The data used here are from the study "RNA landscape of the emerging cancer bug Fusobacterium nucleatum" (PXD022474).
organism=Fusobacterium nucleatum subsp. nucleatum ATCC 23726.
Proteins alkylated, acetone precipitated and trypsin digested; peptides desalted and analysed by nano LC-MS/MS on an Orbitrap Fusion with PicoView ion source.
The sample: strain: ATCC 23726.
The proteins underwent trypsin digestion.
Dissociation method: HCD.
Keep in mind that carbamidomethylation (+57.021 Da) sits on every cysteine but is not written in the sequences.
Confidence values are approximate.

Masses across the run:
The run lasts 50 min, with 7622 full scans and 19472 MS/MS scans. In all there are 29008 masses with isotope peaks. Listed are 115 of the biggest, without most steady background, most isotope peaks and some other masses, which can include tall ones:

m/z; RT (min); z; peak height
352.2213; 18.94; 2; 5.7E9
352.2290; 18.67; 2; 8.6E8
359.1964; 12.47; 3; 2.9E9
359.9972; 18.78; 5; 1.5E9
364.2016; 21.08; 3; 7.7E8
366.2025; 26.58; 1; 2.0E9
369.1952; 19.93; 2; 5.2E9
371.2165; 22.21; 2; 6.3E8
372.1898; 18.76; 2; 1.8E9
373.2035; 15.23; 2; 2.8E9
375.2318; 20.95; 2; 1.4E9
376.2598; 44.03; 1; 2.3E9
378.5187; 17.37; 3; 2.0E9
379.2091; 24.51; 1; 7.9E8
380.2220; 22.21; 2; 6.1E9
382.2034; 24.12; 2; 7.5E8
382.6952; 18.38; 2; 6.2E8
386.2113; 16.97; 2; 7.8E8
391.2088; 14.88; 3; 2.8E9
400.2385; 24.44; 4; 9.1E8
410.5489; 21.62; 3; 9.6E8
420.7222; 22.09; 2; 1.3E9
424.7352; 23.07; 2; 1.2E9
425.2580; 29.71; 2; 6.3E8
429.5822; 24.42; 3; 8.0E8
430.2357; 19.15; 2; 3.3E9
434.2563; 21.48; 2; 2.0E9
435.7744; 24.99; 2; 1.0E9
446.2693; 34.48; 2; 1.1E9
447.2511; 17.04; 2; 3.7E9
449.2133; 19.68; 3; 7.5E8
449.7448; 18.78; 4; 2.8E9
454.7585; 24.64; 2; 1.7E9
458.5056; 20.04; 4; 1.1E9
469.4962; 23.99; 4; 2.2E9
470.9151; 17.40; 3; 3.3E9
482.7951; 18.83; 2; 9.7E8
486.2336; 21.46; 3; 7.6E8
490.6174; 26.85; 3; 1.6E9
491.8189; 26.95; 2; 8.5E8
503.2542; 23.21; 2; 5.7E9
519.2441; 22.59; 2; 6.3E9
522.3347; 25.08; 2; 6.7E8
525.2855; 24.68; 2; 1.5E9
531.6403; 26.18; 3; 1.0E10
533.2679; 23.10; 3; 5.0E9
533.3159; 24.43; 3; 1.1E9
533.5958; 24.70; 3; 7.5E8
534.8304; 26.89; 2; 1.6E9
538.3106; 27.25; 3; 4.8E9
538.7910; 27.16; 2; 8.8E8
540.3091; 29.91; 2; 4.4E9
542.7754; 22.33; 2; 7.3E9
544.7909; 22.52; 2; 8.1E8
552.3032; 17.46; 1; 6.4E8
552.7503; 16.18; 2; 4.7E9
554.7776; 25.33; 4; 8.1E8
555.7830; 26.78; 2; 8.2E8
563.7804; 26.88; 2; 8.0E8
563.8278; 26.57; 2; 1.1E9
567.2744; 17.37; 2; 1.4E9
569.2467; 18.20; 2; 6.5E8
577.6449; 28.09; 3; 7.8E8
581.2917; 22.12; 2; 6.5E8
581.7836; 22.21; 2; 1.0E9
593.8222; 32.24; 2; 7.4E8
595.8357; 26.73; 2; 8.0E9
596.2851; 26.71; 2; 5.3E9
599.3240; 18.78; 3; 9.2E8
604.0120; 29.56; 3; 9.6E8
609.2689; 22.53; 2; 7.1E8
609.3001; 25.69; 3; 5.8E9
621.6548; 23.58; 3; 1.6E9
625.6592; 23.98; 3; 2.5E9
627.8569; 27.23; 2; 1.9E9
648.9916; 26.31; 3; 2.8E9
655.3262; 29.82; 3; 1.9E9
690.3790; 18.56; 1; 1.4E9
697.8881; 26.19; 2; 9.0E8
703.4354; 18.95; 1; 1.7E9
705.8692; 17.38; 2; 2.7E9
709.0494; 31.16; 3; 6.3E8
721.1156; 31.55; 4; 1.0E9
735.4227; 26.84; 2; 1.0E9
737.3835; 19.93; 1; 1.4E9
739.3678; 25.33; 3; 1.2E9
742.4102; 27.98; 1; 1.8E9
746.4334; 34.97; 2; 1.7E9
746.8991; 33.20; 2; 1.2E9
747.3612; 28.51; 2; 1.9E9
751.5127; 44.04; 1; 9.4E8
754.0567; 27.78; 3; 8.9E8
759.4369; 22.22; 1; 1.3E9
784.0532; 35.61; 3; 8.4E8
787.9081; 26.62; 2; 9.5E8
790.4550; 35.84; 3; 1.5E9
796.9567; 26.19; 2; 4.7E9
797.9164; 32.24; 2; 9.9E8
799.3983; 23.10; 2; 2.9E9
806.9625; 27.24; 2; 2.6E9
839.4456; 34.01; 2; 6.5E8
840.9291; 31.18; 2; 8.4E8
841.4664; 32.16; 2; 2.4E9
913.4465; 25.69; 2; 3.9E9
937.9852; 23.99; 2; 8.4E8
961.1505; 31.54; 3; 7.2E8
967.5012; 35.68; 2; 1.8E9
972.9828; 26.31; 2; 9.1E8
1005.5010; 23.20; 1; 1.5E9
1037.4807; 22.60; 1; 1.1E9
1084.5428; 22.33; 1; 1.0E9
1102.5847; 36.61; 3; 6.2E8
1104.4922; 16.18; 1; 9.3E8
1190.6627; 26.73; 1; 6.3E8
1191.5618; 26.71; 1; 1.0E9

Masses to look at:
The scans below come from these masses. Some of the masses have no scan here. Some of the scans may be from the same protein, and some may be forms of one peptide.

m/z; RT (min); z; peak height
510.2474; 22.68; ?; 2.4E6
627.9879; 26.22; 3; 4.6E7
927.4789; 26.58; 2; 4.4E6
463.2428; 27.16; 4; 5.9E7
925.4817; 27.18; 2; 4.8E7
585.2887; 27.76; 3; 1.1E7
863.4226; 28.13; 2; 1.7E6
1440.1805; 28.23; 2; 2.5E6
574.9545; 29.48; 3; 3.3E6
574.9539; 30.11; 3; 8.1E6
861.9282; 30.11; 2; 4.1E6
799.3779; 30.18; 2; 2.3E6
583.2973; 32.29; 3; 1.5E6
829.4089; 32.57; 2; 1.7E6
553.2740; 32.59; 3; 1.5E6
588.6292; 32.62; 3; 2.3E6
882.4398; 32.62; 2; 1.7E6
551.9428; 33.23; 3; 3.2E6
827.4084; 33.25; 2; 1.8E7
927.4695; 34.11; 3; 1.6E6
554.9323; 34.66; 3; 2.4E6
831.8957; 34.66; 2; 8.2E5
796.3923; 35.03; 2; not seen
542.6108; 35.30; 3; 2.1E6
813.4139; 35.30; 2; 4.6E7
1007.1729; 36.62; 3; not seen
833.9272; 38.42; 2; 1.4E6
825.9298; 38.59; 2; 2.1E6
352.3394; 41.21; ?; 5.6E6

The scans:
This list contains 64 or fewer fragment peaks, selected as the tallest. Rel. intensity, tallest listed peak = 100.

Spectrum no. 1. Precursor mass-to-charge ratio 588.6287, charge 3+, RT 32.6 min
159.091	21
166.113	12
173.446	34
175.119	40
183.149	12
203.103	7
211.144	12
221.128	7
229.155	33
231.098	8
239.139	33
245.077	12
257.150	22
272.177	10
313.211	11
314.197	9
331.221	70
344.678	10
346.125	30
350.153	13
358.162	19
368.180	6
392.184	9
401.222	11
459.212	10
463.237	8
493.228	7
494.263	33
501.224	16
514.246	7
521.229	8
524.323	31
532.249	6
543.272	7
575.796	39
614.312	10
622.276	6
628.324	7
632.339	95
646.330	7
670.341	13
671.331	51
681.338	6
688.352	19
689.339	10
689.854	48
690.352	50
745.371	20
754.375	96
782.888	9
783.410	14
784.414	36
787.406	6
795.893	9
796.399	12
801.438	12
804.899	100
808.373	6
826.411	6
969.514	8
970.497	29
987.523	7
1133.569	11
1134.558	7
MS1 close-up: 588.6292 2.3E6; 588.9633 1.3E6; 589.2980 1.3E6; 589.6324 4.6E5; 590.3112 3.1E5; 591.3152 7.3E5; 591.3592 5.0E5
Explained peaks: Imm-W at 159.091, y2²⁺ at 166.113, y1 at 175.119, internal TE-CO at 203.103, a2 at 229.155, internal TE at 231.098, b2-H2O at 239.139, internal ED at 245.077, b2 at 257.150, y2-H2O at 313.211, y2-NH3 at 314.197, y2 at 331.221, y6²⁺ at 344.678, internal TED at 346.125, internal YW at 350.153, internal EDL at 358.162, b3-H2O at 368.180, internal DLY at 392.184, y7²⁺ at 401.222, internal TEDL at 459.212, internal LYW at 463.237, y8²⁺ at 494.263, b4 at 501.224, internal EDLY at 521.229, y4-NH3 at 543.272, y9²⁺ at 575.796, b5 at 614.312, y10²⁺ at 632.339, y6-H2O at 670.341, y6-NH3 at 671.331, y11-NH3²⁺ at 681.338, y6 at 688.352, y11²⁺ at 689.854, y11²⁺ 13C at 690.352, y12-H2O²⁺ at 745.371, y12²⁺ at 754.375, y7-NH3 at 784.414, y13-H2O²⁺ at 795.893, y13-H2O²⁺ 13C at 796.399, y7 at 801.438, y13²⁺ at 804.899, y8-H2O at 969.514, y8-NH3 at 970.497, y8 at 987.523, b9 at 1133.569
Sequence: (ac)-ITEDLYWIGANDRR
Chance of being right: 90%
Protein: Metallo-beta-lactamase domain protein (HMPREF0397_1186, D5RDA1)

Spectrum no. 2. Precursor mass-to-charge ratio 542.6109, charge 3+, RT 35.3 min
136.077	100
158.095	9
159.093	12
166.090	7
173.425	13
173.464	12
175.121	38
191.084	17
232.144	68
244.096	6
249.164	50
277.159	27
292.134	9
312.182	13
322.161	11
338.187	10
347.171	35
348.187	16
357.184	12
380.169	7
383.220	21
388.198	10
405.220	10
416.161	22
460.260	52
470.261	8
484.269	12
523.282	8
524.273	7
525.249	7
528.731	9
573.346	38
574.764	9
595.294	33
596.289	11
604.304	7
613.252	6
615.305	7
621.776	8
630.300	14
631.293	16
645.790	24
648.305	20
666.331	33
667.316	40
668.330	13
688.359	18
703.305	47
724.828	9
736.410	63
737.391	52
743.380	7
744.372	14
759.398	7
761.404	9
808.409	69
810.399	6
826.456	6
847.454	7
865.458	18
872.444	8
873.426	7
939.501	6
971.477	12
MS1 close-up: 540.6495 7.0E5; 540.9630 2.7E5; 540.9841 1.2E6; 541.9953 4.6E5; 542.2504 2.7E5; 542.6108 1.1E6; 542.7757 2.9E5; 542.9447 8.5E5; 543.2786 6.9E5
Explained peaks: Imm-Y at 136.077, y1-NH3 at 158.095, y1 at 175.121, y2 at 232.144, b2 at 292.134, y3 at 347.171, internal IEN at 357.184, b3-NH3 at 388.198, b3 at 405.220, y4 at 460.260, y5 at 573.346, b5-H2O at 630.300, b5-NH3 at 631.293, b5 at 648.305, y6 at 736.410, b6-H2O at 743.380, b6-NH3 at 744.372, b6 at 761.404, y7-H2O at 847.454, y7 at 865.458, b7-NH3 at 873.426
Sequence: QYIENIEYLLN(deam)GR
Chance of being right: 99%
Protein: Metallo-beta-lactamase domain protein (HMPREF0397_1186, D5RDA1)

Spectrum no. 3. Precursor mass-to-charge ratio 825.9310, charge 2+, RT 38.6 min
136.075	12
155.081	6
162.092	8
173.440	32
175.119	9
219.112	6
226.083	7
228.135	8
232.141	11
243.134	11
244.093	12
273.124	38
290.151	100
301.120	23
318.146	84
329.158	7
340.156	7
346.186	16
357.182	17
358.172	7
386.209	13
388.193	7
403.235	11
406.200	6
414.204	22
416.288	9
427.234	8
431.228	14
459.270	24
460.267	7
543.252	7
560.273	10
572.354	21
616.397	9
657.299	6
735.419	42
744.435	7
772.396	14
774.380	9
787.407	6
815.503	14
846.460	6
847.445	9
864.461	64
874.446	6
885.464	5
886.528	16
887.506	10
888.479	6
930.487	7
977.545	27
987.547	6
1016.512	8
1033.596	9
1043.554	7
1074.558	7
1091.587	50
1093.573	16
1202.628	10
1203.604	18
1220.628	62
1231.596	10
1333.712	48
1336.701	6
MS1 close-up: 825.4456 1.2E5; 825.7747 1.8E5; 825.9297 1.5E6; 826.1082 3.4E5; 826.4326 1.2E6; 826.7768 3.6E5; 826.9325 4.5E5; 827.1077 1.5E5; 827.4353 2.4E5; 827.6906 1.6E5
Explained peaks: Imm-Y at 136.075, b1 at 155.081, y1 at 175.119, internal EN-H2O at 226.083, internal NI at 228.135, y2 at 232.141, internal IE at 243.134, internal EN at 244.093, a2 at 290.151, b2-NH3 at 301.120, b2 at 318.146, y3-NH3 at 329.158, y3 at 346.186, a3 at 403.235, internal YIE at 406.200, b3-NH3 at 414.204, b3 at 431.228, y4 at 459.270, b4-NH3 at 543.252, b4 at 560.273, y5 at 572.354, b5-NH3 at 657.299, y6 at 735.419, b6 at 787.407, y7-H2O at 846.460, y7-NH3 at 847.445, y7 at 864.461, y8 at 977.545, y9-NH3 at 1074.558, y9 at 1091.587, y10-H2O at 1202.628, y10-NH3 at 1203.604, y10 at 1220.628, y11 at 1333.712
Sequence: (+26)-QYIENIEYLLNGR
Chance of being right: 80%
Protein: Metallo-beta-lactamase domain protein (HMPREF0397_1186, D5RDA1), if the peptide is right

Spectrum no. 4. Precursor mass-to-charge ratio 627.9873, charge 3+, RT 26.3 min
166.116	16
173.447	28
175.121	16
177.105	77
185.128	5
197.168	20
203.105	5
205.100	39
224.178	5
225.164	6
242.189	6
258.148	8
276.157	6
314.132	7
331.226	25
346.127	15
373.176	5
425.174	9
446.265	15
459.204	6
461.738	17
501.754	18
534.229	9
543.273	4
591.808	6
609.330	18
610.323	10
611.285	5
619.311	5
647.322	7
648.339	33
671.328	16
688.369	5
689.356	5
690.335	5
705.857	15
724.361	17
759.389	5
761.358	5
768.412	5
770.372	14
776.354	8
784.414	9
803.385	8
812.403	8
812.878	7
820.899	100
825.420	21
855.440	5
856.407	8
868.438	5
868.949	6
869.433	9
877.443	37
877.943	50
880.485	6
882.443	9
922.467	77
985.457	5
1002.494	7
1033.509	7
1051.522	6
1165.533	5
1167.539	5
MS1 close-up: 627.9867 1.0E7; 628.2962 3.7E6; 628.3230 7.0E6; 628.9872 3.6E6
Explained peaks: y2²⁺ at 166.116, y1 at 175.121, b2-H2O at 224.178, b2-NH3 at 225.164, b2 at 242.189, y2 at 331.226, internal TED at 346.127, y8-NH3²⁺ at 501.754, y4-NH3 at 543.273, y10²⁺ at 648.339, y6-NH3 at 671.328, y11²⁺ at 705.857, y12²⁺ at 770.372, y7-NH3 at 784.414, y13²⁺ at 820.899, y14-H2O²⁺ at 868.438, y14²⁺ at 877.443, y14²⁺ 13C at 877.943, y8-NH3 at 1002.494
Sequence: KITEDLYW(diox)IGANDRR
Chance of being right: 40%
Protein: Metallo-beta-lactamase domain protein (HMPREF0397_1186, D5RDA1), if the peptide is right

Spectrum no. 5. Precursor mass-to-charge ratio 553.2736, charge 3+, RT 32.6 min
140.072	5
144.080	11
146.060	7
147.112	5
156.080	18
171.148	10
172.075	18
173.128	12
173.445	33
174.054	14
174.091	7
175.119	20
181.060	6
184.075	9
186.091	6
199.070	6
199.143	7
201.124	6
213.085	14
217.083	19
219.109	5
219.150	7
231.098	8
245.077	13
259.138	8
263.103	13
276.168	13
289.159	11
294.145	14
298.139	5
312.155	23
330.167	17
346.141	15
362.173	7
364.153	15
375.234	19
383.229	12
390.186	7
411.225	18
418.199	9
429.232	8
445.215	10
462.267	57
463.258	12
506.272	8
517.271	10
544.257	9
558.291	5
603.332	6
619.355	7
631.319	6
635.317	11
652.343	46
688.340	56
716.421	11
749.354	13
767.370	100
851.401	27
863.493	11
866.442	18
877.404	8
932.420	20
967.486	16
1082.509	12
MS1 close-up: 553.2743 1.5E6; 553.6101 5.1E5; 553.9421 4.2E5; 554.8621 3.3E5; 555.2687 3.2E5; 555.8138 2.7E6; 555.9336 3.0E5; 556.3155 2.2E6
Explained peaks: internal VV-CO at 171.148, internal TV-CO at 173.128, y1 at 175.119, internal DT-H2O at 199.070, internal VV at 199.143, internal TV at 201.124, b2-H2O at 213.085, internal DT at 217.083, b2 at 231.098, y2-NH3 at 259.138, internal FD at 263.103, y2 at 276.168, b3-H2O at 312.155, b3 at 330.167, internal FDT-H2O at 346.141, internal VFD at 362.173, internal FDT at 364.153, y3 at 375.234, b4-H2O at 411.225, b4 at 429.232, y4 at 462.267, b5-H2O at 558.291, y5-NH3 at 635.317, y5 at 652.343, y6-H2O at 749.354, y6 at 767.370, y7 at 866.442, y8 at 967.486, y9 at 1082.509
Sequence: ETVVFDTVDW(kyn)SVTR
Chance of being right: 90%
Protein: Metallo-beta-lactamase domain protein (HMPREF0397_1186, D5RDA1)

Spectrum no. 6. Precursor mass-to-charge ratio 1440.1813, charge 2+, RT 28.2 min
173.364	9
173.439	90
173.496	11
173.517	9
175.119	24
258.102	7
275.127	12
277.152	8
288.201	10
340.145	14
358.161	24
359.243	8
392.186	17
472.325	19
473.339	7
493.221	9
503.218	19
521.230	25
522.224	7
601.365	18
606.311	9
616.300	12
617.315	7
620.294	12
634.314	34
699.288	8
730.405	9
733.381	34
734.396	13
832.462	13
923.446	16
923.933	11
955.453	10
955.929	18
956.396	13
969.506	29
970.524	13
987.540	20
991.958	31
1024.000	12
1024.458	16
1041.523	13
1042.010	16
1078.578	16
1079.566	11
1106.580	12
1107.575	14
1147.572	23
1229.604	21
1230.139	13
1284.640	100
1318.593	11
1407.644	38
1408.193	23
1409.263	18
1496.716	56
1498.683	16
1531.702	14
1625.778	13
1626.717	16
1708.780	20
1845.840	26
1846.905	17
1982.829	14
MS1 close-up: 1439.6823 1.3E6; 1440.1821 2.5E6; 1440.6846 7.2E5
Explained peaks: y1 at 175.119, internal HH at 275.127, internal YL at 277.152, y2 at 288.201, b3-H2O at 340.145, b3 at 358.161, y3 at 359.243, y4 at 472.325, b4-H2O at 503.218, b4 at 521.230, y5 at 601.365, a5 at 606.311, b5-H2O at 616.300, b5 at 634.314, y6 at 730.405, b6 at 733.381, b8 at 969.506, y9-NH3 at 970.524, y9 at 987.540, b9 at 1106.580, b9 13C at 1107.575, y10 at 1147.572, y11 at 1284.640, y22²⁺ at 1318.593, y13 at 1496.716, y14 at 1625.778
Sequence: ELDYLVVHHM(ox)EPDHCGSIEELALR via the M+1 peak
Chance of being right: 99%
Protein: Metallo-beta-lactamase domain protein (HMPREF0397_1186, D5RDA1)

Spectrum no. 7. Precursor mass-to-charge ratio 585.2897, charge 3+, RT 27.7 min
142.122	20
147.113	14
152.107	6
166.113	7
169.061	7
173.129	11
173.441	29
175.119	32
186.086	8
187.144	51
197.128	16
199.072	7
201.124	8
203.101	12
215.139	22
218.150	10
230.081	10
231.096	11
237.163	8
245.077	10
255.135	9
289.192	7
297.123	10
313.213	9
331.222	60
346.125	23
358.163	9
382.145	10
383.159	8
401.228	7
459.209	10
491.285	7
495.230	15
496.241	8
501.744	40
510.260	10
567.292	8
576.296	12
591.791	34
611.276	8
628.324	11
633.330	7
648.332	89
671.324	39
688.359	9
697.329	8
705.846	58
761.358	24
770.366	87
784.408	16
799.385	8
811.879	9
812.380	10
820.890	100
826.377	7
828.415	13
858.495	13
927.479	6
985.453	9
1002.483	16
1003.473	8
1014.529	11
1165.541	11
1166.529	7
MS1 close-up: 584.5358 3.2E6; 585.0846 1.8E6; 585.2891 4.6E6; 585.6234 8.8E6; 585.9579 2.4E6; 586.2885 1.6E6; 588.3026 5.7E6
Relative to scan 1, the neutral mass is about 10.02 Da lighter. The peaks in common include that scan's y1, y2, y2²⁺, y6 and y7²⁺.
Explained peaks: y2²⁺ at 166.113, y1 at 175.119, internal AN at 186.086, a2 at 187.144, b2-H2O at 197.128, b2 at 215.139, internal ED at 245.077, y2-H2O at 313.213, y2 at 331.222, internal TED at 346.125, internal EDL at 358.163, internal YW(diox) at 382.145, y7²⁺ at 401.228, b4 at 459.209, internal LYW(diox) at 495.230, y8-NH3²⁺ at 501.744, y8²⁺ at 510.260, y9²⁺ at 591.791, y10²⁺ at 648.332, y6-NH3 at 671.324, y6 at 688.359, y11-NH3²⁺ at 697.329, y11²⁺ at 705.846, y12-H2O²⁺ at 761.358, y12²⁺ at 770.366, y7-NH3 at 784.408, y13-H2O²⁺ at 811.879, y13-NH3²⁺ at 812.380, y13²⁺ at 820.890, y8-NH3 at 1002.483, y9-NH3 at 1165.541
Sequence: ITEDLYW(diox)IGANDRR
Chance of being right: 90%
Protein: Metallo-beta-lactamase domain protein (HMPREF0397_1186, D5RDA1)

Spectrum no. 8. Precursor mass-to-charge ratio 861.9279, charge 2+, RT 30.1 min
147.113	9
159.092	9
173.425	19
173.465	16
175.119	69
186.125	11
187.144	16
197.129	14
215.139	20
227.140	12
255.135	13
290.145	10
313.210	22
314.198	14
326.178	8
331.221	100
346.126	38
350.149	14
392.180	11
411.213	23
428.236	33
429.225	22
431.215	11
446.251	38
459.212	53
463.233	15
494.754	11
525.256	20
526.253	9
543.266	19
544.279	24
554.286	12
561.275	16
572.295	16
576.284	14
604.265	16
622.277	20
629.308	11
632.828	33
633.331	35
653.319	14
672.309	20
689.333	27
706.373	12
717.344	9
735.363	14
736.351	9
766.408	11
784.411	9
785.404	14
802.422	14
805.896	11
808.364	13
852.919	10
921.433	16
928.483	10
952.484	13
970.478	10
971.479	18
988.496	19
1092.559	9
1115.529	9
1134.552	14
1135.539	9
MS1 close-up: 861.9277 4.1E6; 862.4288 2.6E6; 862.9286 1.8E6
Against scan 7, the neutral mass is about 31.01 Da lighter. The peaks in common include scan 7's b2, b4, y1 and y2. Shifted by that mass, divided by the ion's charge: scan 7's y8²⁺ to 494.754, y9²⁺ to 576.284, y10²⁺ to 632.828.
Explained peaks: Imm-W at 159.092, y1 at 175.119, a2 at 187.144, b2-H2O at 197.129, b2 at 215.139, y2-H2O at 313.210, y2-NH3 at 314.198, y2 at 331.221, internal TED at 346.126, internal YW at 350.149, internal DLY at 392.180, y3-H2O at 428.236, y3-NH3 at 429.225, a4 at 431.215, y3 at 446.251, b4 at 459.212, internal LYW at 463.233, y8²⁺ at 494.754, y4-H2O at 543.266, b5-H2O at 554.286, y4 at 561.275, b5 at 572.295, y9²⁺ at 576.284, y10²⁺ at 632.828, y10²⁺ 13C at 633.331, y6-NH3 at 672.309, y6 at 689.333, b6-H2O at 717.344, b6 at 735.363, y7-H2O at 784.411, y7-NH3 at 785.404, y7 at 802.422, precursor-H2O²⁺ at 852.919, b7 at 921.433, y8-H2O at 970.478, y8-NH3 at 971.479, y8 at 988.496, y9-NH3 at 1134.552
Sequence: ITEDLYWIGAN(deam)DRR
Chance of being right: 99%
Protein: Metallo-beta-lactamase domain protein (HMPREF0397_1186, D5RDA1)

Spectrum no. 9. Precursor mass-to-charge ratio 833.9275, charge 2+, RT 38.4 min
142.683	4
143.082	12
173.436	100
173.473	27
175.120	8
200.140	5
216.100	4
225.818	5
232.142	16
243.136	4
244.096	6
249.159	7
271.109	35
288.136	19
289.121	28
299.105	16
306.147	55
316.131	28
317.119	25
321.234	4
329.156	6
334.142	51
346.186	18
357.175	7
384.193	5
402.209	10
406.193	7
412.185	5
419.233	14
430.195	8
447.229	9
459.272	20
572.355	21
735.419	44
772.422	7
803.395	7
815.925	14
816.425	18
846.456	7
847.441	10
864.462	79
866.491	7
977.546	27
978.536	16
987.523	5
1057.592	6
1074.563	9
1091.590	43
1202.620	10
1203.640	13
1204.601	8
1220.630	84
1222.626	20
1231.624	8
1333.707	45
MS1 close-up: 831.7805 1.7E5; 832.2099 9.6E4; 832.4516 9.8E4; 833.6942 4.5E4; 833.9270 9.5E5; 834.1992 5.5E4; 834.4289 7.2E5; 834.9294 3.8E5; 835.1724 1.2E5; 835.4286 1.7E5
Explained peaks: a1 at 143.082, y1 at 175.120, internal EN-CO at 216.100, y2 at 232.142, internal IE at 243.136, internal EN at 244.096, a2 at 306.147, b2-H2O at 316.131, b2-NH3 at 317.119, y3-NH3 at 329.156, b2 at 334.142, y3 at 346.186, a3 at 419.233, b3-NH3 at 430.195, b3 at 447.229, y4 at 459.272, y5 at 572.355, y6 at 735.419, b6 at 803.395, y7-H2O at 846.456, y7-NH3 at 847.441, y7 at 864.462, y8 at 977.546, y9-NH3 at 1074.563, y9 at 1091.590, y10-H2O at 1202.620, y10 at 1220.630, y11 at 1333.707
Sequence: (ac)-QYIENIEYLLNGR
Chance of being right: 65%
Protein: Metallo-beta-lactamase domain protein (HMPREF0397_1186, D5RDA1), if the peptide is right

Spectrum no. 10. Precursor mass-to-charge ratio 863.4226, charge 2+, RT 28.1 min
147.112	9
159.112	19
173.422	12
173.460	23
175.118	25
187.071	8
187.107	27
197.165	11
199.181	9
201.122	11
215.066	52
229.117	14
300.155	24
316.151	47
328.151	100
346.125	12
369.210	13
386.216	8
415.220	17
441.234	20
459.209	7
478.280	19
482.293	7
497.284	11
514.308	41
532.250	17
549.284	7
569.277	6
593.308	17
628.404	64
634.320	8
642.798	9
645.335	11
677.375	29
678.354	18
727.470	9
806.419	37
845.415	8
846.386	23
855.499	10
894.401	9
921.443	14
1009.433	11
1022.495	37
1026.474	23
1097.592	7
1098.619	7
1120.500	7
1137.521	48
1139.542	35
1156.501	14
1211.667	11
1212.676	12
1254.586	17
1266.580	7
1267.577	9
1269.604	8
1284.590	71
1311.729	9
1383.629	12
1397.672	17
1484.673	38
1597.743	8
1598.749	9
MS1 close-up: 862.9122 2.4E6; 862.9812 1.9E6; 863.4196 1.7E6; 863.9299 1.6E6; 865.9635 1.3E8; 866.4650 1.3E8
Explained peaks: y1 at 175.118, y5 at 532.250, y6 at 645.335, y7-NH3 at 846.386, y8-NH3 at 1009.433, y8 at 1026.474, y9 at 1139.542, y10 at 1254.586, y11 at 1383.629, y12 at 1484.673, y13 at 1597.743, y13 13C at 1598.749
Sequence: KITEDLYW(diox)IGANDR
Chance of being right: 90%
Protein: Metallo-beta-lactamase domain protein (HMPREF0397_1186, D5RDA1)

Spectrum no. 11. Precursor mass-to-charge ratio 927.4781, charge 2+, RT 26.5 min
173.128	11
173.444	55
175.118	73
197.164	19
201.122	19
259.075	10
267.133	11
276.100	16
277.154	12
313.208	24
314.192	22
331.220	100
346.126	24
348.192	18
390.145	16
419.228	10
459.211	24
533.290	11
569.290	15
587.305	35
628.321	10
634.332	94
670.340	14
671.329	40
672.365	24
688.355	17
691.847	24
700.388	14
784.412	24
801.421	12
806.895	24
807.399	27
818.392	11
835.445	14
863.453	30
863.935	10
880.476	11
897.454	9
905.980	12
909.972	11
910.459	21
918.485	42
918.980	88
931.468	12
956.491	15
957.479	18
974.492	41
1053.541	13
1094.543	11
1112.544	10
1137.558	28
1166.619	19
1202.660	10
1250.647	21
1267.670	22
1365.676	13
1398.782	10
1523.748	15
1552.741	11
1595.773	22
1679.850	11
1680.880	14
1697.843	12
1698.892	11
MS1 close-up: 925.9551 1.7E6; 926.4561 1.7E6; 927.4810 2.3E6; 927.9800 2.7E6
Relative to scan 1, the neutral mass is about 90.08 Da heavier. The peaks in common include that scan's y1, y2, y6 and y7.
Explained peaks: y1 at 175.118, internal LY at 277.154, y2-NH3 at 314.192, y2 at 331.220, internal TED at 346.126, internal ITED at 459.211, b5-H2O at 569.290, b5 at 587.305, y10²⁺ at 634.332, y6-H2O at 670.340, y6-NH3 at 671.329, y6 at 688.355, y11²⁺ at 691.847, b6 at 700.388, y7-NH3 at 784.412, y7 at 801.421, y13²⁺ at 806.895, y13²⁺ 13C at 807.399, b7 at 863.453, precursor-H2O²⁺ at 918.485, precursor-NH3²⁺ at 918.980, y8-NH3 at 974.492, b8 at 1053.541, y9-NH3 at 1137.558, b9 at 1166.619, y10-NH3 at 1250.647, y10 at 1267.670, y11-NH3 at 1365.676, b13 at 1523.748, y13-NH3 at 1595.773, b14 at 1679.850
Sequence: KITEDLYW(kyn)IGANDRR
Chance of being right: 90%
Protein: Metallo-beta-lactamase domain protein (HMPREF0397_1186, D5RDA1)

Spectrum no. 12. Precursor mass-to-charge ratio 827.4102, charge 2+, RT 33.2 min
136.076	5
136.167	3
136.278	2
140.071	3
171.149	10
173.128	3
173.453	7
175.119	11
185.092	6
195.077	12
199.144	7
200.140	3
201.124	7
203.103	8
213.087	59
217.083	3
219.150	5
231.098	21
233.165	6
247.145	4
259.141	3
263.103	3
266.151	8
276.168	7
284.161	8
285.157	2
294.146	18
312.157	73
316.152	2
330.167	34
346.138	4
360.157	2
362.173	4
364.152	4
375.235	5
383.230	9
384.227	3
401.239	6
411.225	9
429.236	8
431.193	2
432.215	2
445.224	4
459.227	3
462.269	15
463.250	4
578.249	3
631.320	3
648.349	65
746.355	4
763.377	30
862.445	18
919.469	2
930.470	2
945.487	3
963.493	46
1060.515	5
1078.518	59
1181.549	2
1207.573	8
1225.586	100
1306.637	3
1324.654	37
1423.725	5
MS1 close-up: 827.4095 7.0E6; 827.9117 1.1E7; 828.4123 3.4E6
Against scan 5, the neutral mass is about 3.99 Da lighter. The peaks in common include scan 5's b2, b3, b4, y1, y2, y3 and y4. Shifted by that mass: that scan's y5 to 648.349, y6 to 763.377, y7 to 862.445, y8 to 963.493, y9 to 1078.518.
Explained peaks: internal VV-CO at 171.149, internal TV-CO at 173.128, y1 at 175.119, internal VV at 199.144, internal TV at 201.124, a2 at 203.103, b2-H2O at 213.087, internal DT at 217.083, internal VF-CO at 219.150, b2 at 231.098, internal VF at 247.145, y2-NH3 at 259.141, internal FD at 263.103, y2 at 276.168, b3-H2O at 312.157, internal DTV at 316.152, b3 at 330.167, internal FDT-H2O at 346.138, internal VFD at 362.173, internal FDT at 364.152, y3 at 375.235, a4 at 401.239, b4-H2O at 411.225, b4 at 429.236, y4 at 462.269, y5-NH3 at 631.320, y5 at 648.349, y6-NH3 at 746.355, y6 at 763.377, y7 at 862.445, y8-H2O at 945.487, y8 at 963.493, y9-H2O at 1060.515, y9 at 1078.518, y10-H2O at 1207.573, y10 at 1225.586, y11-H2O at 1306.637, y11 at 1324.654, y12 at 1423.725
Sequence: ETVVFDTVDWSVTR
Chance of being right: 99%
Protein: Metallo-beta-lactamase domain protein (HMPREF0397_1186, D5RDA1)

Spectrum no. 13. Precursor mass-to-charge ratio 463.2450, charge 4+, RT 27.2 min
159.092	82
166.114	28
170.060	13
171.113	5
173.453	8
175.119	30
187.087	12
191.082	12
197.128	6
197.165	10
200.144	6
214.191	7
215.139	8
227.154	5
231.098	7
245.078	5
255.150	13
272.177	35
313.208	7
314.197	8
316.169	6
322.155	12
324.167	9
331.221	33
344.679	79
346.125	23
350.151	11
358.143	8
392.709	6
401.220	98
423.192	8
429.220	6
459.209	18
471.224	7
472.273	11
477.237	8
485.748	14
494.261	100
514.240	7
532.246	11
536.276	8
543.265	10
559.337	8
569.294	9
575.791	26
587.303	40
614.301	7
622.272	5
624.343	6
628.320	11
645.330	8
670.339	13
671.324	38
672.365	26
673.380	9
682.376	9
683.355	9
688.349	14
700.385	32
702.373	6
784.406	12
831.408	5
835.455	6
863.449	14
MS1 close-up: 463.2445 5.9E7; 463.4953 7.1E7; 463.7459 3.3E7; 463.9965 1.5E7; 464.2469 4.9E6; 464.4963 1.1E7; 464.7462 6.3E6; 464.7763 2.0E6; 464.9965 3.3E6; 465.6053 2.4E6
Against scan 11, the neutral mass is about 3.99 Da lighter. The peaks in common include that scan's b5, b6, b7, y1, y2 and y6.
Explained peaks: Imm-W at 159.092, y2²⁺ at 166.114, internal IG at 171.113, y1 at 175.119, internal IT-H2O at 197.128, a2 at 214.191, internal IT at 215.139, internal TE at 231.098, internal ED at 245.078, y2-H2O at 313.208, y2-NH3 at 314.197, y5²⁺ at 316.169, internal YW-CO at 322.155, y2 at 331.221, y6²⁺ at 344.679, internal TED at 346.125, internal YW at 350.151, y7-NH3²⁺ at 392.709, y7²⁺ at 401.220, y3-NH3 at 429.220, internal ITED at 459.209, b4 at 472.273, y8-NH3²⁺ at 485.748, y8²⁺ at 494.261, y4-NH3 at 543.265, b5-H2O at 569.294, y9²⁺ at 575.791, b5 at 587.303, y5-NH3 at 614.301, y6-H2O at 670.339, y6-NH3 at 671.324, b6-H2O at 682.376, b6-NH3 at 683.355, y6 at 688.349, b6 at 700.385, y7-NH3 at 784.406, a7 at 835.455, b7 at 863.449
Sequence: KITEDLYWIGANDRR
Chance of being right: 99%
Protein: Metallo-beta-lactamase domain protein (HMPREF0397_1186, D5RDA1)

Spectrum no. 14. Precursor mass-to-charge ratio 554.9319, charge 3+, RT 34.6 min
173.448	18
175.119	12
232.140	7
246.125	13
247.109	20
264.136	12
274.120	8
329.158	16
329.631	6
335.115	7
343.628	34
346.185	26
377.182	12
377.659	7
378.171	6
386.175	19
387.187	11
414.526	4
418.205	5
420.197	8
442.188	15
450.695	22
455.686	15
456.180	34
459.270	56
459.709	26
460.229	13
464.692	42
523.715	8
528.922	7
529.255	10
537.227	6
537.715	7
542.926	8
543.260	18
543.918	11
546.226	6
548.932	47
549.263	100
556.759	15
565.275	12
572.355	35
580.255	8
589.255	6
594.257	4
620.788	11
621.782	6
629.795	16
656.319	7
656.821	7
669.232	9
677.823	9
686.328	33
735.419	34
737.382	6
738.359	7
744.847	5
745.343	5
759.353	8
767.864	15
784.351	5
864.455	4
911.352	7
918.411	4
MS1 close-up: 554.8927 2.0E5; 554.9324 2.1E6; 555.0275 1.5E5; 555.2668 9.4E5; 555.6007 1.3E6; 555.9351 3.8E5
Explained peaks: y1 at 175.119, y2 at 232.140, a2 at 264.136, b2-H2O at 274.120, y3-NH3 at 329.158, y3 at 346.185, y10³⁺ at 420.197, y4 at 459.270, precursor-H2O³⁺ at 548.932, precursor-NH3³⁺ at 549.263, y5 at 572.355, y10-H2O²⁺ at 620.788, y10²⁺ at 629.795, b5-NH3 at 669.232, y11-NH3²⁺ at 677.823, y11²⁺ at 686.328, y6 at 735.419, y12-NH3²⁺ at 759.353, y12²⁺ at 767.864, y7 at 864.455, b7-NH3 at 911.352
Sequence: QYIENIEYLLNGR plus a calcium ion in place of two protons (+37.947 Da), site not determined
Chance of being right: 90%
Protein: Metallo-beta-lactamase domain protein (HMPREF0397_1186, D5RDA1)

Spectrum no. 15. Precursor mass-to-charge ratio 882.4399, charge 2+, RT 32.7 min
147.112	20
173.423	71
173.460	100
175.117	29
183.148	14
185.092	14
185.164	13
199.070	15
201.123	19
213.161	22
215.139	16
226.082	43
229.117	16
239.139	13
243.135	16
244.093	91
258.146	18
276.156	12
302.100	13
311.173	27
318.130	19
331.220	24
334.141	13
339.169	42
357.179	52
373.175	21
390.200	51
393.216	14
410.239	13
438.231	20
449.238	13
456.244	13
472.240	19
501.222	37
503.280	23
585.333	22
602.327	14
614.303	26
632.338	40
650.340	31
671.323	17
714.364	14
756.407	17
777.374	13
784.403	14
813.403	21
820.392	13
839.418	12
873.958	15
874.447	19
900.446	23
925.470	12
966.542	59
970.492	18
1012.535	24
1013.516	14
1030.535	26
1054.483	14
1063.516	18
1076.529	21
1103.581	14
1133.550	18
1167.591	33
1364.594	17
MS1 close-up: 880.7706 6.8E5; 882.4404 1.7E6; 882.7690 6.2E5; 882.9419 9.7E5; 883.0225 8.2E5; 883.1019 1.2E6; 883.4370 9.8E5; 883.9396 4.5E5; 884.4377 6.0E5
The same neutral mass as scan 1, in a different charge state and at about the same time. The peaks in common include that scan's b4, b5, b9, y1, y2 and y10²⁺.
Explained peaks: y1 at 175.117, b2-H2O at 239.139, y2 at 331.220, b4 at 501.222, b5 at 614.303, y10²⁺ at 632.338, y6-NH3 at 671.323, b6 at 777.374, y7-NH3 at 784.403, y8-NH3 at 970.492, b8 at 1076.529, b9 at 1133.550
Sequence: (ac)-ITEDLYWIGANDRR
Chance of being right: 70%
Protein: Metallo-beta-lactamase domain protein (HMPREF0397_1186, D5RDA1), if the peptide is right

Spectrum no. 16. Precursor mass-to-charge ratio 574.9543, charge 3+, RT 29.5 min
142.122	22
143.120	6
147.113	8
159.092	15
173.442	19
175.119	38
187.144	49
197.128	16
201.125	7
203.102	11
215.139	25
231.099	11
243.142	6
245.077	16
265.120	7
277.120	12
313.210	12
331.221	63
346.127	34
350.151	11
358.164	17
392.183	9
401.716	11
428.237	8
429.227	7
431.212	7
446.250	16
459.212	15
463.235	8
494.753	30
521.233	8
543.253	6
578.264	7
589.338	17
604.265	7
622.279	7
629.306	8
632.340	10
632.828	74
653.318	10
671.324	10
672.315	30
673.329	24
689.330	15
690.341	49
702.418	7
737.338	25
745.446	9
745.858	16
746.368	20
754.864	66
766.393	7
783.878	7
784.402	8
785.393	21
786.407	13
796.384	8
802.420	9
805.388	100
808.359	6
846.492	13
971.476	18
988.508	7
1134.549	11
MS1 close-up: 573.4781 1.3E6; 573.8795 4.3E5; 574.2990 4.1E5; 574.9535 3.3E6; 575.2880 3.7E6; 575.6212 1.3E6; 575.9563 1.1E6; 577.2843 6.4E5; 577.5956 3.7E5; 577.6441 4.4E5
Same neutral mass as scan 8, at another charge. Recurring here: scan 8's y1, y2, y3, y6, y7, y8, y8²⁺ and y10²⁺.
Explained peaks: Imm-W at 159.092, y1 at 175.119, a2 at 187.144, b2-H2O at 197.128, internal TE-CO at 203.102, b2 at 215.139, internal TE at 231.099, internal ED at 245.077, y2-H2O at 313.210, y2 at 331.221, internal TED at 346.127, internal YW at 350.151, internal EDL at 358.164, internal DLY at 392.183, y7²⁺ at 401.716, y3-H2O at 428.237, y3-NH3 at 429.227, y3 at 446.250, b4 at 459.212, internal LYW at 463.235, y8²⁺ at 494.753, internal DLYW at 578.264, y10²⁺ at 632.828, y6-H2O at 671.324, y6-NH3 at 672.315, y6 at 689.330, y11²⁺ at 690.341, y12-H2O²⁺ at 745.858, y12²⁺ at 754.864, y7-H2O at 784.402, y7-NH3 at 785.393, y13-H2O²⁺ at 796.384, y7 at 802.420, y13²⁺ at 805.388, y8-NH3 at 971.476, y8 at 988.508
Sequence: ITEDLYWIGAN(deam)DRR
Chance of being right: 98%
Protein: Metallo-beta-lactamase domain protein (HMPREF0397_1186, D5RDA1)

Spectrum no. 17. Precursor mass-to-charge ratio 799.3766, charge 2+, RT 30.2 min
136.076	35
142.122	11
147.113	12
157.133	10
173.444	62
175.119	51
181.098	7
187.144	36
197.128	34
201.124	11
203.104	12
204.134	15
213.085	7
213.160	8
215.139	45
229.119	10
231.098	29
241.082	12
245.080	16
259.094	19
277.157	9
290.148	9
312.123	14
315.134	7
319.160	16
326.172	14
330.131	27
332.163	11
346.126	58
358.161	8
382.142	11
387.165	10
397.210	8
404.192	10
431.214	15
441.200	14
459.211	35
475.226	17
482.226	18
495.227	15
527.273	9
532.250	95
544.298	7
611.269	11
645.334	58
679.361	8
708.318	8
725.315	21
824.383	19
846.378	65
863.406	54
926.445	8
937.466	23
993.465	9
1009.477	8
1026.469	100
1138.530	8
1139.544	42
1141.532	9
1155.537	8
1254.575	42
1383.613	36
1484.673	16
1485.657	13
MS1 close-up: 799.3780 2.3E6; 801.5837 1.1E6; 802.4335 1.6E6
Relative to scan 10, this peptide measures about 128.09 Da lighter. Recurring here: that scan's y1, y5, y6, y8, y9, y10, y11 and y12.
Explained peaks: Imm-Y at 136.076, y1 at 175.119, a2 at 187.144, b2-H2O at 197.128, internal DL-CO at 201.124, internal TE-CO at 203.104, b2 at 215.139, internal DL at 229.119, internal TE at 231.098, internal ED at 245.080, internal LY at 277.157, y2 at 290.148, b3-H2O at 326.172, internal W(diox)I at 332.163, internal TED at 346.126, internal EDL at 358.161, internal YW(diox) at 382.142, y3-NH3 at 387.165, y3 at 404.192, a4 at 431.214, b4-H2O at 441.200, b4 at 459.211, y4 at 475.226, internal LYW(diox) at 495.227, y5 at 532.250, y6 at 645.334, y7-NH3 at 846.378, y7 at 863.406, y8 at 1026.469, y9 at 1139.544, y10 at 1254.575, y11 at 1383.613, y12 at 1484.673
Sequence: ITEDLYW(diox)IGANDR
Chance of being right: 90%
Protein: Metallo-beta-lactamase domain protein (HMPREF0397_1186, D5RDA1)

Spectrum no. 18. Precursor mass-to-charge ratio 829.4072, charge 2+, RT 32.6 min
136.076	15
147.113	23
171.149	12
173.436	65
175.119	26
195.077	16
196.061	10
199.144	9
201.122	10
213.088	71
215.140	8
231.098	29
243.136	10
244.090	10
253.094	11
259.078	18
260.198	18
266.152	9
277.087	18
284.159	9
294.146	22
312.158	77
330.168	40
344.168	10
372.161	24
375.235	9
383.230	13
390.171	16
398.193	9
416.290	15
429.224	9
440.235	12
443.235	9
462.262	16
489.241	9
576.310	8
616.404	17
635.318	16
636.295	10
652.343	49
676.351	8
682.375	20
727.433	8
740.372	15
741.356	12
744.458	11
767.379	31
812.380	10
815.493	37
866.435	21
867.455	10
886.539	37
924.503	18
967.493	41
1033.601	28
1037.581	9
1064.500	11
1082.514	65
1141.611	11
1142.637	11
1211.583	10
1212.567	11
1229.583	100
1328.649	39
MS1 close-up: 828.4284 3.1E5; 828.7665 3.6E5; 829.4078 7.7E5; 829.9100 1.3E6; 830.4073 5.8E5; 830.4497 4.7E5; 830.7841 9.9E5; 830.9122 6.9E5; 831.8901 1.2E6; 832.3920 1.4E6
Same neutral mass as scan 5, at another charge and at about the same time. Recurring here: scan 5's y1, y3, y4, y5, y6, y7, y8 and y9.
Explained peaks: internal VV-CO at 171.149, y1 at 175.119, internal VV at 199.144, internal TV at 201.122, b2-H2O at 213.088, b2 at 231.098, b3-H2O at 312.158, b3 at 330.168, y3 at 375.235, y4 at 462.262, b5 at 576.310, y5-NH3 at 635.318, y5 at 652.343, y6 at 767.379, y7 at 866.435, y8 at 967.493, y9-H2O at 1064.500, y9 at 1082.514, y10-H2O at 1211.583, y10-NH3 at 1212.567, y10 at 1229.583, y11 at 1328.649
Sequence: ETVVFDTVDW(kyn)SVTR
Chance of being right: 90%
Protein: Metallo-beta-lactamase domain protein (HMPREF0397_1186, D5RDA1)

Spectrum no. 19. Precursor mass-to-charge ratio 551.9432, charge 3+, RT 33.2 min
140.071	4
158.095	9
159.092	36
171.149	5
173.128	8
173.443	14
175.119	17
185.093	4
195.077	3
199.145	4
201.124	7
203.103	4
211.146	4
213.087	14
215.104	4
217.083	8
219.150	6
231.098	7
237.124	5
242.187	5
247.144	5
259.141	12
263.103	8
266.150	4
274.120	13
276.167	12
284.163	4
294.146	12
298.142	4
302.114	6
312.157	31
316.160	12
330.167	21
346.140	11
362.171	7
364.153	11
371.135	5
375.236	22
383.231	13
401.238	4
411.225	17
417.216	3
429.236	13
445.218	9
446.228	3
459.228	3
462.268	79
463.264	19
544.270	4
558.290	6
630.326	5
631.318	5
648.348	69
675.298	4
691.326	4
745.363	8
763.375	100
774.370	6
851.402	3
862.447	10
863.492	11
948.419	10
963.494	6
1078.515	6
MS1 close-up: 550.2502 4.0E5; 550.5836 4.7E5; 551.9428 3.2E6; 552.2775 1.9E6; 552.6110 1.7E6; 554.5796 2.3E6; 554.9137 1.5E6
Same neutral mass as scan 12, in a different charge state and at about the same time. Shared peaks include that scan's y2, y3, y4, y5, y6, y7, y8 and y9.
Explained peaks: y1-NH3 at 158.095, Imm-W at 159.092, internal VV-CO at 171.149, internal TV-CO at 173.128, y1 at 175.119, internal VV at 199.145, internal TV at 201.124, a2 at 203.103, b2-H2O at 213.087, internal VD at 215.104, internal DT at 217.083, internal VF-CO at 219.150, b2 at 231.098, internal VF at 247.144, y2-NH3 at 259.141, internal FD at 263.103, internal WS at 274.120, y2 at 276.167, internal DW at 302.114, b3-H2O at 312.157, b3 at 330.167, internal FDT-H2O at 346.140, internal VFD at 362.171, internal FDT at 364.153, y3 at 375.236, a4 at 401.238, b4-H2O at 411.225, b4 at 429.236, y4 at 462.268, b5-H2O at 558.290, y5-NH3 at 631.318, y5 at 648.348, b6 at 691.326, y6-H2O at 745.363, y6 at 763.375, b7-H2O at 774.370, y7 at 862.447, y8 at 963.494, y9 at 1078.515
Sequence: ETVVFDTVDWSVTR
Chance of being right: 99%
Protein: Metallo-beta-lactamase domain protein (HMPREF0397_1186, D5RDA1)

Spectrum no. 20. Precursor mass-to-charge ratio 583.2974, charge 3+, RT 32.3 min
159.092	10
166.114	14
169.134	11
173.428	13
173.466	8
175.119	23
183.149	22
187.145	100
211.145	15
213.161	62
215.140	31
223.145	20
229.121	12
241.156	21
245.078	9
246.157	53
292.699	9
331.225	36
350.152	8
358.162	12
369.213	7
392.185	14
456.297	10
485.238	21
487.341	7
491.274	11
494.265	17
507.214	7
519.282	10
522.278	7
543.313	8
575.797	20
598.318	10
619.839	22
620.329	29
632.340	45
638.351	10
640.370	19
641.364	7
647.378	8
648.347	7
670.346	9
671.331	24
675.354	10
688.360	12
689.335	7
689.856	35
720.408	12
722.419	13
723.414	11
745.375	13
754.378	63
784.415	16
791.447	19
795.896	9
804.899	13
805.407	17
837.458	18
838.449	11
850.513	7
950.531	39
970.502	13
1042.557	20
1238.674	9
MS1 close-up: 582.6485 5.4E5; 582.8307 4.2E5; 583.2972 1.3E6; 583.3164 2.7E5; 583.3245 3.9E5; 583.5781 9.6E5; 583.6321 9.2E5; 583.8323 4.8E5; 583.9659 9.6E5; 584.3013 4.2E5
Compared with scan 7, the neutral mass is about 5.98 Da lighter. Shared peaks include that scan's y1, y2, y2²⁺ and y6.
Explained peaks: Imm-W at 159.092, y2²⁺ at 166.114, y1 at 175.119, a2 at 213.161, b2-H2O at 223.145, internal DL at 229.121, b2 at 241.156, internal ED at 245.078, y2 at 331.225, internal YW at 350.152, internal EDL at 358.162, internal DLY at 392.185, b4 at 485.238, y8²⁺ at 494.265, y9²⁺ at 575.797, b5 at 598.318, y10²⁺ at 632.340, y6-H2O at 670.346, y6-NH3 at 671.331, y6 at 688.360, y11²⁺ at 689.856, y12-H2O²⁺ at 745.375, y12²⁺ at 754.378, y7-NH3 at 784.415, y13-H2O²⁺ at 795.896, y13²⁺ at 804.899, y13²⁺ 13C at 805.407, y8-NH3 at 970.502
Sequence: (+26)-ITEDLYWIGANDRR
Chance of being right: 85%
Protein: Metallo-beta-lactamase domain protein (HMPREF0397_1186, D5RDA1)

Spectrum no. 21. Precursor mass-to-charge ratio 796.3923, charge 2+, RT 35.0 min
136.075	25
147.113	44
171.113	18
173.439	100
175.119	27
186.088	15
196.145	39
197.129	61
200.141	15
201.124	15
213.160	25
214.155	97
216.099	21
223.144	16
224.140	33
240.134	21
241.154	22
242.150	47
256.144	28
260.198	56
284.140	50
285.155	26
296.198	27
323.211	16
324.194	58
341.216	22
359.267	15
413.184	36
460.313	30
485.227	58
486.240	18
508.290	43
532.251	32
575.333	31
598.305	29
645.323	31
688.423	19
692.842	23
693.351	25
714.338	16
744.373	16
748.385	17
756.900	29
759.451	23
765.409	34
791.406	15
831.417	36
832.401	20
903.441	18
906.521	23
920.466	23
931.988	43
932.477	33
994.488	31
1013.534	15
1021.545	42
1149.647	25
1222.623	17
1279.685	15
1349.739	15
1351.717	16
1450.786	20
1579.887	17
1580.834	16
Compared with scan 20, the neutral mass is about 156.10 Da lighter. Recurring here: scan 20's b2, b4, b5 and y1. Shifted by that mass: that scan's y6 to 532.251 (y5 here).
Explained peaks: Imm-Y at 136.075, y1 at 175.119, a2 at 213.160, b2-H2O at 223.144, b2 at 241.154, b4 at 485.227, y5 at 532.251, b5 at 598.305, y6 at 645.323, y7 at 831.417, y8 at 994.488
Sequence: (+26)-ITEDLYWIGANDR
Chance of being right: 90%
Protein: Metallo-beta-lactamase domain protein (HMPREF0397_1186, D5RDA1)

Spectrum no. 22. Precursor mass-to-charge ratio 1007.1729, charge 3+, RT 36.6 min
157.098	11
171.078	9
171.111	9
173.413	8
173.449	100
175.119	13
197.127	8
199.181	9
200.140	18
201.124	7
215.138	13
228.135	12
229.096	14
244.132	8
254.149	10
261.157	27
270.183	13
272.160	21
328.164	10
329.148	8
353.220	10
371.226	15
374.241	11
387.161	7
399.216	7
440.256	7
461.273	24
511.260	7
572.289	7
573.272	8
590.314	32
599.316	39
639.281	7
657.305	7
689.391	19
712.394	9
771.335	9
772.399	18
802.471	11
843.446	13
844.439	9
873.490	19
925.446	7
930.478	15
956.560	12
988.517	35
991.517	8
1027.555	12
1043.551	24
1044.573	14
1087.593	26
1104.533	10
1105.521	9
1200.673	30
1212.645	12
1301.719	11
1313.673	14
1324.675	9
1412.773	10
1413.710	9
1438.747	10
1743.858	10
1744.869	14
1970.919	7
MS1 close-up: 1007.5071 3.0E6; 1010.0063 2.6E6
Explained peaks: b2 at 157.098, y2-NH3 at 244.132, internal GLT-H2O at 254.149, y2 at 261.157, b3 at 270.183, internal GLT at 272.160, internal NNV at 328.164, b4-H2O at 353.220, b4 at 371.226, y3 at 374.241, b5-H2O at 440.256, y4 at 461.273, y5 at 590.314, y6 at 689.391, y7 at 802.471, y15-NH3²⁺ at 844.439, y8 at 873.490, y9 at 988.517, y10 at 1087.593, y11 at 1200.673
Sequence: VGLTSSTNNVNLDEM(ox)DILVDALVESLNK
Chance of being right: 90%
Protein: a variant or close relative of Metallo-beta-lactamase domain protein (HMPREF0397_1186, D5RDA1)

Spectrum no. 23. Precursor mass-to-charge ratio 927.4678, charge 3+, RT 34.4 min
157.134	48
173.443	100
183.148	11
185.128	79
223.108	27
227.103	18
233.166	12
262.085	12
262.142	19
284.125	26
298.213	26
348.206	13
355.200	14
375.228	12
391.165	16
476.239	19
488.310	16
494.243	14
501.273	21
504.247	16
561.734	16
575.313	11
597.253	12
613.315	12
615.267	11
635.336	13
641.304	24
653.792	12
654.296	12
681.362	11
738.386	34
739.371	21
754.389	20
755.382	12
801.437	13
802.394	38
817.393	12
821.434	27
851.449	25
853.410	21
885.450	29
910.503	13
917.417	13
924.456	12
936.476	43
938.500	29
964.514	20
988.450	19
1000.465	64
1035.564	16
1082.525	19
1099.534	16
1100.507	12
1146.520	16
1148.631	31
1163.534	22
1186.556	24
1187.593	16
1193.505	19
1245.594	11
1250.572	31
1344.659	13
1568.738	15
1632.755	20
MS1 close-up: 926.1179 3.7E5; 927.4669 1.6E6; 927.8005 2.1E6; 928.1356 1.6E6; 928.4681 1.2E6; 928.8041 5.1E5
Explained peaks: a2 at 157.134, b2 at 185.128, y2 at 262.142, internal PEG at 284.125, b3 at 298.213, internal IHP at 348.206, y3 at 375.228, internal FEN at 391.165, y4 at 488.310, internal LFEN at 504.247, y5 at 635.336, b7 at 801.437, y7 at 885.450, b8 at 938.500, y8 at 1000.465, b9 at 1035.564, y9-CH4SO at 1099.534, y9-NH3 at 1146.520, b10 at 1148.631, y9 at 1163.534, y10 at 1250.572, y14 at 1632.755
Sequence: LALFENIHPIPEGVSYN(deam)SYM(ox)LLDK
Chance of being right: 99%
Protein: Metallo-beta-lactamase domain protein (HMPREF0397_1186, D5RDA1)

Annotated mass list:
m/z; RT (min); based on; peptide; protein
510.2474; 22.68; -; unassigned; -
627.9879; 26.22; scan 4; KITEDLYW(diox)IGANDRR (only a guess); Metallo-beta-lactamase domain protein (D5RDA1), if the peptide is right
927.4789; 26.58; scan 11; KITEDLYW(kyn)IGANDRR; Metallo-beta-lactamase domain protein (D5RDA1)
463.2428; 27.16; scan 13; KITEDLYWIGANDRR; Metallo-beta-lactamase domain protein (D5RDA1)
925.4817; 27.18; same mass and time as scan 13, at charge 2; KITEDLYWIGANDRR; Metallo-beta-lactamase domain protein (D5RDA1)
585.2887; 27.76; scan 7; ITEDLYW(diox)IGANDRR; Metallo-beta-lactamase domain protein (D5RDA1)
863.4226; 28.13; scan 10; KITEDLYW(diox)IGANDR; Metallo-beta-lactamase domain protein (D5RDA1)
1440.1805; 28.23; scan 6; ELDYLVVHHM(ox)EPDHCGSIEELALR via the M+1 peak; Metallo-beta-lactamase domain protein (D5RDA1)
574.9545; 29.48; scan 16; ITEDLYWIGAN(deam)DRR; Metallo-beta-lactamase domain protein (D5RDA1)
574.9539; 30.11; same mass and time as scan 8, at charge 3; ITEDLYWIGAN(deam)DRR; Metallo-beta-lactamase domain protein (D5RDA1)
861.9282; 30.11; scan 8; ITEDLYWIGAN(deam)DRR; Metallo-beta-lactamase domain protein (D5RDA1)
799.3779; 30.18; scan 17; ITEDLYW(diox)IGANDR; Metallo-beta-lactamase domain protein (D5RDA1)
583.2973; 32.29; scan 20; (+26)-ITEDLYWIGANDRR; Metallo-beta-lactamase domain protein (D5RDA1)
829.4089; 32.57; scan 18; ETVVFDTVDW(kyn)SVTR; Metallo-beta-lactamase domain protein (D5RDA1)
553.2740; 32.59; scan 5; ETVVFDTVDW(kyn)SVTR; Metallo-beta-lactamase domain protein (D5RDA1)
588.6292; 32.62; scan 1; (ac)-ITEDLYWIGANDRR; Metallo-beta-lactamase domain protein (D5RDA1)
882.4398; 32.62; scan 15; (ac)-ITEDLYWIGANDRR (uncertain); Metallo-beta-lactamase domain protein (D5RDA1), if the peptide is right
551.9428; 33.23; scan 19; ETVVFDTVDWSVTR; Metallo-beta-lactamase domain protein (D5RDA1)
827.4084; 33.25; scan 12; ETVVFDTVDWSVTR; Metallo-beta-lactamase domain protein (D5RDA1)
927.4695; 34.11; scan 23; LALFENIHPIPEGVSYN(deam)SYM(ox)LLDK; Metallo-beta-lactamase domain protein (D5RDA1)
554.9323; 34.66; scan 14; QYIENIEYLLNGR, carrying a calcium ion in place of two protons (+37.947 Da) at an undetermined site; Metallo-beta-lactamase domain protein (D5RDA1)
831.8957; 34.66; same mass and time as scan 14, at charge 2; QYIENIEYLLNGR, carrying a calcium ion in place of two protons (+37.947 Da) at an undetermined site; Metallo-beta-lactamase domain protein (D5RDA1)
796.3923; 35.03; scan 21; (+26)-ITEDLYWIGANDR; Metallo-beta-lactamase domain protein (D5RDA1)
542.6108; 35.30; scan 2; QYIENIEYLLN(deam)GR; Metallo-beta-lactamase domain protein (D5RDA1)
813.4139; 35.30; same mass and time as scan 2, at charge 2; QYIENIEYLLN(deam)GR; Metallo-beta-lactamase domain protein (D5RDA1)
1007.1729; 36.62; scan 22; VGLTSSTNNVNLDEM(ox)DILVDALVESLNK; a variant or close relative of Metallo-beta-lactamase domain protein (D5RDA1)
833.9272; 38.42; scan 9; (ac)-QYIENIEYLLNGR (uncertain); Metallo-beta-lactamase domain protein (D5RDA1), if the peptide is right
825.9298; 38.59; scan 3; (+26)-QYIENIEYLLNGR (uncertain); Metallo-beta-lactamase domain protein (D5RDA1), if the peptide is right
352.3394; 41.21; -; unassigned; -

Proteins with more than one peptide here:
- Scans 1, 2, 5, 6, 7, 8, 10, 11, 12, 13, 14, 16, 17, 18, 19, 20, 21, 22 and 23: 9 peptides of Metallo-beta-lactamase domain protein (HMPREF0397_1186, D5RDA1) or of its close relatives. Scans 3, 4, 9 and 15 may belong here too.